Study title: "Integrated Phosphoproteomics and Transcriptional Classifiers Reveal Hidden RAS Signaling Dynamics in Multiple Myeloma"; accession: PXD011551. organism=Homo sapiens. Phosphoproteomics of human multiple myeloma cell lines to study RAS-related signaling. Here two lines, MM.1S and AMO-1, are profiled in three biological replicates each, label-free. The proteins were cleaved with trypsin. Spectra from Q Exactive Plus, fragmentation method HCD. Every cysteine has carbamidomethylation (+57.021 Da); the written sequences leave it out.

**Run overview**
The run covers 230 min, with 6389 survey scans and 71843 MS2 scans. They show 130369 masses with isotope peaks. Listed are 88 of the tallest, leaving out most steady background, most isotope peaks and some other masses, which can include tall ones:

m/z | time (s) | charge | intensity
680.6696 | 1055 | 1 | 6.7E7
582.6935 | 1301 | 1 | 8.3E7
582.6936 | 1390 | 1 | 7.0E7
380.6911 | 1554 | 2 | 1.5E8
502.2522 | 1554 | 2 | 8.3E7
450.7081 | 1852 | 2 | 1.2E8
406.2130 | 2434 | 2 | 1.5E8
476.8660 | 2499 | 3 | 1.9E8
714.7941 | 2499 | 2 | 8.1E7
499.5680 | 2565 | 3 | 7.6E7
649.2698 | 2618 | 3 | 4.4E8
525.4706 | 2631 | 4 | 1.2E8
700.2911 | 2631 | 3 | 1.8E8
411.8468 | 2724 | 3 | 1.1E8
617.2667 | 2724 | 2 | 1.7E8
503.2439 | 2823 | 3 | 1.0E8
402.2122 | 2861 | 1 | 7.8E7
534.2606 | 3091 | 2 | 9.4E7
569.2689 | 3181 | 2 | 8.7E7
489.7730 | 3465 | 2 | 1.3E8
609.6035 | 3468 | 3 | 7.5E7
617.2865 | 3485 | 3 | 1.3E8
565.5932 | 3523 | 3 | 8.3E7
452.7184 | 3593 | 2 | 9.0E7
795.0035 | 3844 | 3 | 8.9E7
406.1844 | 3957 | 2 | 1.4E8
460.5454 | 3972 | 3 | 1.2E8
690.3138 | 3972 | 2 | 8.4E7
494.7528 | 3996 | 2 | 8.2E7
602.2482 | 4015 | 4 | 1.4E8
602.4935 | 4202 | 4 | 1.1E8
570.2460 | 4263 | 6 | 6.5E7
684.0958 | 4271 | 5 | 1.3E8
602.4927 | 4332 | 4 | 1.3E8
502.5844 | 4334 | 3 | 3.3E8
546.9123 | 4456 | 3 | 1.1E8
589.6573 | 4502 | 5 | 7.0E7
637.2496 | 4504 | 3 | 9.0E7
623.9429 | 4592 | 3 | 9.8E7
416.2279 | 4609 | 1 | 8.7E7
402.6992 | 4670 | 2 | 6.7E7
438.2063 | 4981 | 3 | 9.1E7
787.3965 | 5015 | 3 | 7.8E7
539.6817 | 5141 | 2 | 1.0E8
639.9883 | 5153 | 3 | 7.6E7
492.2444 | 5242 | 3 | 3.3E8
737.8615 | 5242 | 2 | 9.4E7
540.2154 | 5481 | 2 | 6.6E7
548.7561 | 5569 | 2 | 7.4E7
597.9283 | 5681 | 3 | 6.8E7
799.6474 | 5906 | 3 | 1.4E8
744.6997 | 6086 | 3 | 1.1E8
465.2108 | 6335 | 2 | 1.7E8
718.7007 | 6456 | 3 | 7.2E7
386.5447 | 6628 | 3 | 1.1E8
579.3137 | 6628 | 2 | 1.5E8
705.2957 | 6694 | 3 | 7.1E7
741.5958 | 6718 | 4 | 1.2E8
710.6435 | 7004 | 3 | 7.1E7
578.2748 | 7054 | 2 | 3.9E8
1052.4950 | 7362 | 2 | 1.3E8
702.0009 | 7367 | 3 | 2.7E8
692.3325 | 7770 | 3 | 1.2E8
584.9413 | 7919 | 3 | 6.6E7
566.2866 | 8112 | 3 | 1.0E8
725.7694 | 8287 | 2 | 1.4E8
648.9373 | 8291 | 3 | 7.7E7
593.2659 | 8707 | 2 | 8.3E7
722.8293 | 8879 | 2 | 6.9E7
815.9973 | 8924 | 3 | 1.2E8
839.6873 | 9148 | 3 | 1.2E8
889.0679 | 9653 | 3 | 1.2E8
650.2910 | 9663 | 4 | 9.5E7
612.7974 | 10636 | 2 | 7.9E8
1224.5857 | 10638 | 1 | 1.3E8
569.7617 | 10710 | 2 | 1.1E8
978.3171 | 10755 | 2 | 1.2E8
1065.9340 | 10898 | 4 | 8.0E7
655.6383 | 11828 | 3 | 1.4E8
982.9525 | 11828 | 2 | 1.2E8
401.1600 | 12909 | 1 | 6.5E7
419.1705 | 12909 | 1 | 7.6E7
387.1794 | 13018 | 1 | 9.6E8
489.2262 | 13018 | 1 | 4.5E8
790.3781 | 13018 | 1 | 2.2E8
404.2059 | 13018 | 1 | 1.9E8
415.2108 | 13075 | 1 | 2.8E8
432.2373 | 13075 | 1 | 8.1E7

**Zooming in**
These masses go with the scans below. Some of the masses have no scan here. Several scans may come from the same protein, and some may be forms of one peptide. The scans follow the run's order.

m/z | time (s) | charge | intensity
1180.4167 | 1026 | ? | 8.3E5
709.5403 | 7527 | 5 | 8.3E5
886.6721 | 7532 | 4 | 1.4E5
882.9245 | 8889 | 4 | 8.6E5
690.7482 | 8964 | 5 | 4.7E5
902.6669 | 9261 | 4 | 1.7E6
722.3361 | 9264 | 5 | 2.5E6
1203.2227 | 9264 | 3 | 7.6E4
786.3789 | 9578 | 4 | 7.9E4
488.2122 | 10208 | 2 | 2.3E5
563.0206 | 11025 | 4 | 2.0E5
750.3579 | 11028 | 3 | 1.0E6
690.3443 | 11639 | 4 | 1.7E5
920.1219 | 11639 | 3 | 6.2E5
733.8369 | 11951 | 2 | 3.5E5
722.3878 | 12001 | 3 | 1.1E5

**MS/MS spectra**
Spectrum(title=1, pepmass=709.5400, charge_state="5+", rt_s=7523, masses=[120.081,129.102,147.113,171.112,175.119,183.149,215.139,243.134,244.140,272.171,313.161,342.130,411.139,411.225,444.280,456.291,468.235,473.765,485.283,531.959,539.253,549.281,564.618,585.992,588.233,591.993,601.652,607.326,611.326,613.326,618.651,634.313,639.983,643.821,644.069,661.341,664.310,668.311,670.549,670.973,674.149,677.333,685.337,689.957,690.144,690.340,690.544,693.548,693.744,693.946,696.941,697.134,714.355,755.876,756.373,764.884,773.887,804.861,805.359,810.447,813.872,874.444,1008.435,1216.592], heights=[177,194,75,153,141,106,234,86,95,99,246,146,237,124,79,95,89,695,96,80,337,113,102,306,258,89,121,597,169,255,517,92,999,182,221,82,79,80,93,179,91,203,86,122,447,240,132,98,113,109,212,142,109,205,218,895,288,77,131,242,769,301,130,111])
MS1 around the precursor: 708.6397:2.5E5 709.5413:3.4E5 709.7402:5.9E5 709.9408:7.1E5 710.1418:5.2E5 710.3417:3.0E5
Putative peptide: SRS[Phospho]PITTNHRPSPDPEQRPLRS[Phospho]PLDNM[Oxidation]IR
Reliability: 85%
Not ruled out: something unlisted (15%)
Assignments: y1 175.119 | y4 549.281 | y5 664.310 | y7 874.444 | y13(3+) 564.618 | y15(3+) 639.983 | b2 244.140 | b3 411.139 | b14(2+) 813.872 | y4-CH4SO 485.283 | y7-CH4SO 810.447 | y12-NH3(2+) 773.887 | b3-H3PO4 313.161 | b7-H2O 805.359 | b14-H3PO4(2+) 764.884 | b14-H2O(2+) 804.861 | int DPE 342.130

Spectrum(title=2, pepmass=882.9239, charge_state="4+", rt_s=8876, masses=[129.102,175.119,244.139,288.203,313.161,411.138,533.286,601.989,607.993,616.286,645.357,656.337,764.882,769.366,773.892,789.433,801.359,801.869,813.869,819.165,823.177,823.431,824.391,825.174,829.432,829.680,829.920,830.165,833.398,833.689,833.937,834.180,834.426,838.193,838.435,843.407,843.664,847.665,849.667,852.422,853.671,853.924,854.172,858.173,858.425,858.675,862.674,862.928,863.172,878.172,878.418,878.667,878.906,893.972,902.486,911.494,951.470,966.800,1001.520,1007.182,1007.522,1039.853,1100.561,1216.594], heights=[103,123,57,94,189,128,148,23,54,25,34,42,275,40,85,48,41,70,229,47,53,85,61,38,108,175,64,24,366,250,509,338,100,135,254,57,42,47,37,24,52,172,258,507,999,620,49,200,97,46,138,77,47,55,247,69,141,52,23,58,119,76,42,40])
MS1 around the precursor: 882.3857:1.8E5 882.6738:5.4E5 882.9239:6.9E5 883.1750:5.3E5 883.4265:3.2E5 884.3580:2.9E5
Putative peptide: SRS[Phospho]PITTNHRPSPDPEQRPLRS[Phospho]PLDNMIR at M+1
Reliability: 85%
Not ruled out: something unlisted (15%)
Assignments: y1 175.119 | y2 288.203 | y4 533.286 | y13(2+) 838.435 | y15(2+) 951.470 | y26(3+) 1039.853 | b2 244.139 | b3 411.138 | b14(2+) 813.869 | y13-H3PO4(2+) 789.433 | y13-H2O(2+) 829.432 | y13-NH3(2+) 829.920 | y15-H3PO4(2+) 902.486 | y19-H3PO4(2+) 1100.561 | b3-H3PO4 313.161 | b14-H3PO4(2+) 764.882 | precursor-H3PO4(4+) 858.173 | precursor-H2O(4+) 878.172 | precursor-NH3(4+) 878.418 | precursor-H3PO4(4+)+i 858.425 | precursor-H3PO4(4+)+2i 858.675 | precursor-NH3(4+)+i 878.667

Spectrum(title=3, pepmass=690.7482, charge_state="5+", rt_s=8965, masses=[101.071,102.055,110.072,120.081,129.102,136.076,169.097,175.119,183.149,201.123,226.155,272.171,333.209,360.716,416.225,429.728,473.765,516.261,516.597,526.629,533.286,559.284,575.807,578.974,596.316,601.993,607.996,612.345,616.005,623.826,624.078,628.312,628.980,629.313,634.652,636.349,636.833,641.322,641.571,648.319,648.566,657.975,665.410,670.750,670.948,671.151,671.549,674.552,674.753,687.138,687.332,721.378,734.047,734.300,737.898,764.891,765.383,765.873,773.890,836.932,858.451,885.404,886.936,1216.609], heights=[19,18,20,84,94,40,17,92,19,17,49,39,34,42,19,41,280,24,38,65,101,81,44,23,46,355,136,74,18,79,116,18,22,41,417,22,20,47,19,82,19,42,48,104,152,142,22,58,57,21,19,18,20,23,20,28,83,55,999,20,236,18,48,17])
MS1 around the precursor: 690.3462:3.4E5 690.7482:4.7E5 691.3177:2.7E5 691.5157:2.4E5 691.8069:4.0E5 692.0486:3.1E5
Putative peptide: SRSPITTNHRPSPDPEQRPLRS[Phospho]PLDNMIR at M+2
Reliability: 85%
Not ruled out: something unlisted (15%)
Assignments: y1 175.119 | y4 533.286 | y5 648.319 | y7 858.451 | y7(2+) 429.728 | y12(3+) 516.597 | y13(3+) 559.284 | y15(3+) 634.652 | b10(2+) 575.807 | b14(2+) 773.890 | b14(3+) 516.261 | b16(2+) 886.936 | b14-NH3(2+) 765.383 | precursor-H3PO4(5+) 670.750 | imm. Q 101.071 | imm. E 102.055 | imm. H 110.072 | precursor-H3PO4(5+)+i 670.948 | precursor-H3PO4(5+)+2i 671.151

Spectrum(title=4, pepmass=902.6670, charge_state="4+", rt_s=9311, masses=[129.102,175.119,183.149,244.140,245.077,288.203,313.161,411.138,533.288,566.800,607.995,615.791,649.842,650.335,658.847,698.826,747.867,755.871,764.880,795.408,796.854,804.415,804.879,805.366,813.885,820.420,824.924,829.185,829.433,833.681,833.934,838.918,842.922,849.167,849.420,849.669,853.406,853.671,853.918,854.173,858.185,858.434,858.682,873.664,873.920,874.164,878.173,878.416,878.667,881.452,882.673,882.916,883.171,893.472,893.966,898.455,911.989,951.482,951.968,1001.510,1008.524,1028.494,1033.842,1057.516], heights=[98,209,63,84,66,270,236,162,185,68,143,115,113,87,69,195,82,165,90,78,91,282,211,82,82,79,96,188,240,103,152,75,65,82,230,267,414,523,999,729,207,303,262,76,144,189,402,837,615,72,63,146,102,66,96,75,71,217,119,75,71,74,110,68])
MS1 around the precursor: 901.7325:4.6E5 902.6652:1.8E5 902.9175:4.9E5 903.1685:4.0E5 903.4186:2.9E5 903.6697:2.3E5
Relative to scan 1, the neutral mass is about 63.98 Da heavier. Recurring here: scan 1's b2, b3 and y1.
Putative peptide: SRS[Phospho]PITTNHRPS[Phospho]PDPEQRPLRS[Phospho]PLDNMIR
Reliability: 85%
Not ruled out: something unlisted (15%)
Assignments: y1 175.119 | y2 288.203 | y4 533.288 | y15(2+) 951.482 | y17(2+) 1057.516 | b2 244.140 | b3 411.138 | b10(2+) 615.791 | y17-H3PO4(2+) 1008.524 | b3-H3PO4 313.161 | b7-H2O 805.366 | b10-H3PO4(2+) 566.800 | b12-H3PO4(2+) 698.826 | precursor-H3PO4(4+) 878.173 | precursor-H3PO4(4+)+i 878.416 | precursor-H3PO4(4+)+2i 878.667

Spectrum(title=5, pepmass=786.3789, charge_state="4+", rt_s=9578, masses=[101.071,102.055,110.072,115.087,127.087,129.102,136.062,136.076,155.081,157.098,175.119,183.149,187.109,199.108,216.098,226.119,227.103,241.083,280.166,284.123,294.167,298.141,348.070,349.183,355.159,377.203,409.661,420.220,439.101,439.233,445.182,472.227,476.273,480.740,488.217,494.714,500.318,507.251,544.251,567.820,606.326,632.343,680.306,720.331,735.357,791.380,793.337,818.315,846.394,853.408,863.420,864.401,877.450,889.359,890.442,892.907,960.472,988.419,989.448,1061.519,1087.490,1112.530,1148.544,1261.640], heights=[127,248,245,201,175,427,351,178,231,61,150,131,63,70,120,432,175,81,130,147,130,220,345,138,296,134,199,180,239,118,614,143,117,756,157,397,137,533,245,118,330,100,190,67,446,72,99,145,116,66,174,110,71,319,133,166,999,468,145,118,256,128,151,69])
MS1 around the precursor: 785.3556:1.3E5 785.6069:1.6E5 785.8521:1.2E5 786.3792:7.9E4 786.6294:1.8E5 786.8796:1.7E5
Putative peptide: RHT[Phospho]VEDAVVSQGPEAAGPLSTPQEVSASRS
Reliability: 99%
Assignments: y3 349.183 | y4 420.220 | y5 507.251 | y6 606.326 | y7 735.357 | y8 863.420 | y9 960.472 | y9(2+) 480.740 | y10 1061.519 | y11 1148.544 | y12 1261.640 | b2 294.167 | b6 818.315 | b6(2+) 409.661 | b7 889.359 | b7(2+) 445.182 | b8 988.419 | b8(2+) 494.714 | b9 1087.490 | b9(2+) 544.251 | b12(2+) 680.306 | b16(2+) 864.401 | b17(2+) 892.907 | b24(3+) 846.394 | y9-NH3(2+) 472.227 | b3-H3PO4 377.203 | b4-H3PO4 476.273 | b6-H3PO4 720.331 | b7-H3PO4 791.380 | b8-H3PO4 890.442 | b19-NH3(2+) 989.448 | int GP-CO 127.087 | int GP 155.081 | int VS 187.109 | int TP 199.108 | int SQ 216.098 | int PQ 226.119 | int PE 227.103 | int GPE 284.123 | int PEA 298.141 | int PQE 355.159 | imm. Q 101.071 | imm. E 102.055 | imm. H 110.072

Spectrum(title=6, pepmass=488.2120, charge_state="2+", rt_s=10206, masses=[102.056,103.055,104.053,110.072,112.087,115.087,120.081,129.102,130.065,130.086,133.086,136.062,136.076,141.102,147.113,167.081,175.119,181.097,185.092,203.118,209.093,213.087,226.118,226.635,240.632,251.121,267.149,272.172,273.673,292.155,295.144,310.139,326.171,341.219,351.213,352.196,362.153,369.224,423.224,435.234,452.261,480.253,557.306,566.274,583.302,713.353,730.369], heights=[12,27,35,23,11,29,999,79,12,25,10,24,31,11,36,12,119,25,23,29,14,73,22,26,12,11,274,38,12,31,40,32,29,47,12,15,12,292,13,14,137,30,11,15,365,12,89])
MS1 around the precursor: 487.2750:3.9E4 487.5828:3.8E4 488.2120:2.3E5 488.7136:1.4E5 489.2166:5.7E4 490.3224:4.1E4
Putative peptide: FFMT[Phospho]PPR
Reliability: 99%
Assignments: y1 175.119 | y2 272.172 | y3 369.224 | b2 295.144 | y3-H2O 351.213 | y3-NH3 352.196 | y4-H3PO4 452.261 | y4-H3PO4(2+) 226.635 | y5-H3PO4 583.302 | y5-H3PO4(2+) 292.155 | y6-H3PO4 730.369 | a2 267.149 | imm. M 104.053 | imm. R-NH3 112.087 | imm. F 120.081

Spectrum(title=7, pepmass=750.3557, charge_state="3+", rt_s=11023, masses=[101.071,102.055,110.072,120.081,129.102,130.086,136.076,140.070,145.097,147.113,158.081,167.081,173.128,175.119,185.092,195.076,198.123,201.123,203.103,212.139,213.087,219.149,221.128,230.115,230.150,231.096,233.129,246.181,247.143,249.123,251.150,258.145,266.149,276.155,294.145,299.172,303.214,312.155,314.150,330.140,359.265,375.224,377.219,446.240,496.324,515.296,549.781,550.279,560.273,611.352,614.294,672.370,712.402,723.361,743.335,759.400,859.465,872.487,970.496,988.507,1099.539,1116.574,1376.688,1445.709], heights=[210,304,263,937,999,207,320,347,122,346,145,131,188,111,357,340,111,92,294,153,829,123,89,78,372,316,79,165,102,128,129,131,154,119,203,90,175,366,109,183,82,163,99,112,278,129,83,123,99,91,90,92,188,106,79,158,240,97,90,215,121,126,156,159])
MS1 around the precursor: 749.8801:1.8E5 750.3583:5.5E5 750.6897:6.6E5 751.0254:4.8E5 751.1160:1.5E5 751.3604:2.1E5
Putative peptide: ETVFTKS[Phospho]PYQEFTDHLVK
Reliability: 98%
Assignments: y1 147.113 | y2 246.181 | y3 359.265 | y4 496.324 | y5 611.352 | y6 712.402 | y7 859.465 | y8 988.507 | y9 1116.574 | y11 1376.688 | b2 231.096 | y1-H2O 129.102 | y1-NH3 130.086 | y8-H2O 970.496 | y9-NH3 1099.539 | y9-H2O(2+) 549.781 | y9-NH3(2+) 550.279 | y12-H3PO4 1445.709 | y12-H3PO4(2+) 723.361 | b2-H2O 213.087 | b3-H2O 312.155 | b5-H2O 560.273 | a1 102.055 | a2 203.103 | int TV-CO 173.128 | int TV 201.123 | int TK-H2O 212.139 | int VF-CO 219.149 | int FT-CO 221.128 | int TK 230.150 | int VF 247.143 | int FT 249.123 | int HL 251.150 | int FTK 377.219 | imm. Q 101.071 | imm. H 110.072 | imm. F 120.081 | imm. Y 136.076

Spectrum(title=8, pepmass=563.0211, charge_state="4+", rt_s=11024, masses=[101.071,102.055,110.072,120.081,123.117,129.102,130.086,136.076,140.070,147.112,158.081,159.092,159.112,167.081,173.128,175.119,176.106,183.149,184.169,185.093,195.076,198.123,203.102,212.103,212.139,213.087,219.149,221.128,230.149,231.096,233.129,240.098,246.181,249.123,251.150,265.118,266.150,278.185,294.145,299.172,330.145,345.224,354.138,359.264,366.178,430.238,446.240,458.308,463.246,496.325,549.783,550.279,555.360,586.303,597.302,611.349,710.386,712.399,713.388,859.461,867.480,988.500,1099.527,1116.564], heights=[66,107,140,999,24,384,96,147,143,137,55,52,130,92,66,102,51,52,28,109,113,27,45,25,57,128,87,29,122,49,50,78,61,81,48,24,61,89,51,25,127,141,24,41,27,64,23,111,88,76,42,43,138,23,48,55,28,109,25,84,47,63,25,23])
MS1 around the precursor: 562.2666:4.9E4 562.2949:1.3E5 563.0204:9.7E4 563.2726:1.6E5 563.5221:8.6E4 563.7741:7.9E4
Same neutral mass as scan 7, at another charge and at about the same time. The peaks in common include scan 7's y2, y3, y4, y5, y6, y7, y8 and y9.
Putative peptide: ETVFTKS[Phospho]PYQEFTDHLVK
Reliability: 80%
Not ruled out: ETVFT[Phospho]KSPYQEFTDHLVK (15%)
Positional isomers that this scan does not fully resolve.
Assignments, taking the likeliest candidate: y1 147.112 | y2 246.181 | y3 359.264 | y4 496.325 | y5 611.349 | y6 712.399 | y7 859.461 | y7(2+) 430.238 | y8 988.500 | y9 1116.564 | b2 231.096 | y1-H2O 129.102 | y1-NH3 130.086 | y9-NH3 1099.527 | y9-H2O(2+) 549.783 | y9-NH3(2+) 550.279 | b2-H2O 213.087 | a1 102.055 | a2 203.102 | int TK-H2O 212.139 | int FT-CO 221.128 | int TK 230.149 | int FT 249.123 | int HL 251.150 | int TDH 354.138 | int DHL 366.178 | imm. Q 101.071 | imm. H 110.072 | imm. F 120.081 | imm. Y 136.076

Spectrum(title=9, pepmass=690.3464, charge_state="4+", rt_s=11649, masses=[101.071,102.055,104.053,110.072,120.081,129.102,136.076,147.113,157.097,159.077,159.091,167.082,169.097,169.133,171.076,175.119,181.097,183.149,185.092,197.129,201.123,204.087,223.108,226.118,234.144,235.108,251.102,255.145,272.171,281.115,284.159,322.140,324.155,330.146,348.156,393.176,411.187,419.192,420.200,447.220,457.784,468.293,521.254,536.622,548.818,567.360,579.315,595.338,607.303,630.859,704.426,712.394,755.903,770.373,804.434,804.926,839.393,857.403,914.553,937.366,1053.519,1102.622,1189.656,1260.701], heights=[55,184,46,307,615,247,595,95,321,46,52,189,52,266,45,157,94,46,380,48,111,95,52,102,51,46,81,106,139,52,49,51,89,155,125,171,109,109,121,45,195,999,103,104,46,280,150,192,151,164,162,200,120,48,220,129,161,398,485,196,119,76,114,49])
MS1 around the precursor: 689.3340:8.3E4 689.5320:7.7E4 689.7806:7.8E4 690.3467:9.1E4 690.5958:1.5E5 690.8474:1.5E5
Putative peptide: ISYT[Phospho]PPESPVPSYASSTPLHVPVPR
Reliability: 85%
Not ruled out: ISYTPPES[Phospho]PVPSYASSTPLHVPVPR (10%)
Positional isomers that this scan does not fully resolve.
Assignments, taking the likeliest candidate: y1 175.119 | y2 272.171 | y4 468.293 | y5 567.360 | y6 704.426 | y8 914.553 | y8(2+) 457.784 | y10 1102.622 | y11 1189.656 | y11(2+) 595.338 | y12 1260.701 | y12(2+) 630.859 | y13(2+) 712.394 | y14(2+) 755.903 | y15(2+) 804.434 | y15(3+) 536.622 | b2 201.123 | y2-NH3 255.145 | b4-H3PO4 447.220 | b7-H3PO4 770.373 | b8-H3PO4 857.403 | b8-H2O 937.366 | b10-H3PO4 1053.519 | int SP-CO 157.097 | int AS 159.077 | int SP-H2O 167.082 | int PV-CO 169.133 | int SP 185.092 | int PV 197.129 | int SY-CO 223.108 | int YA 235.108 | int SY 251.102 | int SPV 284.159 | int SYA 322.140 | int PPE 324.155 | int PSY-H2O 330.146 | int PSY 348.156 | int PPES 411.187 | int PSYA 419.192 | imm. E 102.055 | imm. H 110.072 | imm. Y 136.076

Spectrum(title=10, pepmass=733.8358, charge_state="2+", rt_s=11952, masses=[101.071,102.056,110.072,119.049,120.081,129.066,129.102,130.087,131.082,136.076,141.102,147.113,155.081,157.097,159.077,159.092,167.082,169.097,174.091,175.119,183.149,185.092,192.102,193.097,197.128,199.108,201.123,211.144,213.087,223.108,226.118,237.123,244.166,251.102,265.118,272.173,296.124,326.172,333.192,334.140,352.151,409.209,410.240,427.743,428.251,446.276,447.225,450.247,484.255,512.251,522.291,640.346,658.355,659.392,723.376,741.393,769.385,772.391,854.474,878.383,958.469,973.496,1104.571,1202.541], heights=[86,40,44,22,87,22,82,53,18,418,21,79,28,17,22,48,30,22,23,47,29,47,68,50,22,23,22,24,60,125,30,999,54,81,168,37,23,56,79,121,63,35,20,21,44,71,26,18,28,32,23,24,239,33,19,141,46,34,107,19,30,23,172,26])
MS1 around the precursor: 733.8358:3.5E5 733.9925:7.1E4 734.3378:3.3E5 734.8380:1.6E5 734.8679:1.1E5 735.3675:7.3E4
Putative peptide: TYSYLT[Phospho]PDLWK
Reliability: 99%
Assignments: y1 147.113 | y2 333.192 | y3 446.276 | y5 658.355 | y9 1202.541 | b2 265.118 | b3 352.151 | y1-H2O 129.102 | y1-NH3 130.087 | y5-H2O 640.346 | y6-H3PO4 741.393 | y7-H3PO4 854.474 | y7-H3PO4(2+) 427.743 | y9-H3PO4 1104.571 | b3-H2O 334.140 | a2 237.123 | int PD-CO 185.092 | int PD 213.087 | int YS-CO 223.108 | int YS 251.102 | int PDL 326.172 | int PDLW 512.251 | imm. Y 136.076 | imm. W 159.092

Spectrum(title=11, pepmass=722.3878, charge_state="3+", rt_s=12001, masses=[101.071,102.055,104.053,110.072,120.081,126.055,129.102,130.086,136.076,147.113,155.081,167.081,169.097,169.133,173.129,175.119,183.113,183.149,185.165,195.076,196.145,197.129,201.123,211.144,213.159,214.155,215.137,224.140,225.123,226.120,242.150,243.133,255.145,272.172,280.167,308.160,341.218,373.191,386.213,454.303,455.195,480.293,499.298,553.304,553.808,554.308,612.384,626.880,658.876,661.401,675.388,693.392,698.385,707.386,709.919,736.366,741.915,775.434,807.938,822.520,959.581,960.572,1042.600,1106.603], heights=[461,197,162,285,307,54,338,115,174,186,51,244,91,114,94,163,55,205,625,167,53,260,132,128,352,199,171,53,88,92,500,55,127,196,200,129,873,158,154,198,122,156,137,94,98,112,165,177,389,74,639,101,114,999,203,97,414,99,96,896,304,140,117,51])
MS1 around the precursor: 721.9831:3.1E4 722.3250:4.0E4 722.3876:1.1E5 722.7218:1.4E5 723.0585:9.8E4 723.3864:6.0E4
Putative peptide: VIQLMPS[Phospho]PIM[Oxidation]HPLILNPR
Reliability: 99%
Assignments: y1 175.119 | y2 272.172 | y3 386.213 | y4 499.298 | y5 612.384 | y7 822.520 | y8 959.581 | y8(2+) 480.293 | y9 1106.603 | y9(2+) 553.808 | y11(2+) 658.876 | b2 213.159 | b3 341.218 | b4 454.303 | y2-NH3 255.145 | y11-CH4SO(2+) 626.880 | y12-H3PO4(2+) 693.392 | y13-H3PO4(2+) 741.915 | a2 185.165 | int PI-CO 183.149 | int PI 211.144 | int IQ-CO 214.155 | int IQ 242.150 | int QLM 373.191 | imm. Q 101.071 | imm. M 104.053 | imm. H 110.072 | y9(2+)+i 554.308

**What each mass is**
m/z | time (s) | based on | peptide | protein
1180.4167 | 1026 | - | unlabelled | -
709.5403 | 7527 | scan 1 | SRS[Phospho]PITTNHRPSPDPEQRPLRS[Phospho]PLDNM[Oxidation]IR | ETV6
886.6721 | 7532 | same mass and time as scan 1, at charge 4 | SRS[Phospho]PITTNHRPSPDPEQRPLRS[Phospho]PLDNM[Oxidation]IR | ETV6
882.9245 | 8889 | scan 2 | SRS[Phospho]PITTNHRPSPDPEQRPLRS[Phospho]PLDNMIR at M+1 | ETV6
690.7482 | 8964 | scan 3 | SRSPITTNHRPSPDPEQRPLRS[Phospho]PLDNMIR at M+2 | ETV6
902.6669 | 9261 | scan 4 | SRS[Phospho]PITTNHRPS[Phospho]PDPEQRPLRS[Phospho]PLDNMIR | ETV6
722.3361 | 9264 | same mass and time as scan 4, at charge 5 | SRS[Phospho]PITTNHRPS[Phospho]PDPEQRPLRS[Phospho]PLDNMIR | ETV6
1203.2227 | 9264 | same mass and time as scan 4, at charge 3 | SRS[Phospho]PITTNHRPS[Phospho]PDPEQRPLRS[Phospho]PLDNMIR | ETV6
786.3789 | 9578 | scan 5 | RHT[Phospho]VEDAVVSQGPEAAGPLSTPQEVSASRS | ANKRD27
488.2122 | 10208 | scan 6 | FFMT[Phospho]PPR | LIN9
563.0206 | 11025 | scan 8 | ETVFTKS[Phospho]PYQEFTDHLVK (site uncertain) | RPS2
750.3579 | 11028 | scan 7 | ETVFTKS[Phospho]PYQEFTDHLVK | RPS2
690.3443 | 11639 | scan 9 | ISYT[Phospho]PPESPVPSYASSTPLHVPVPR (site uncertain) | ETV6
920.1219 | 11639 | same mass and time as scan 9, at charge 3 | ISYT[Phospho]PPESPVPSYASSTPLHVPVPR (site uncertain) | ETV6
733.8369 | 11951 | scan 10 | TYSYLT[Phospho]PDLWK | RPS2
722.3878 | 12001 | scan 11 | VIQLMPS[Phospho]PIM[Oxidation]HPLILNPR | ETV6

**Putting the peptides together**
- Scans 1, 2, 3, 4, 9 and 11: 3 peptides of Transcription factor ETV6 (ETV6, P41212). These scans cover residues 15-39, 182-210 and 265-282 of its 452 residues.
- Scans 7, 8 and 10: 2 peptides of Small ribosomal subunit protein uS5 (RPS2, P15880). These scans cover residues 247-275 of its 293 residues.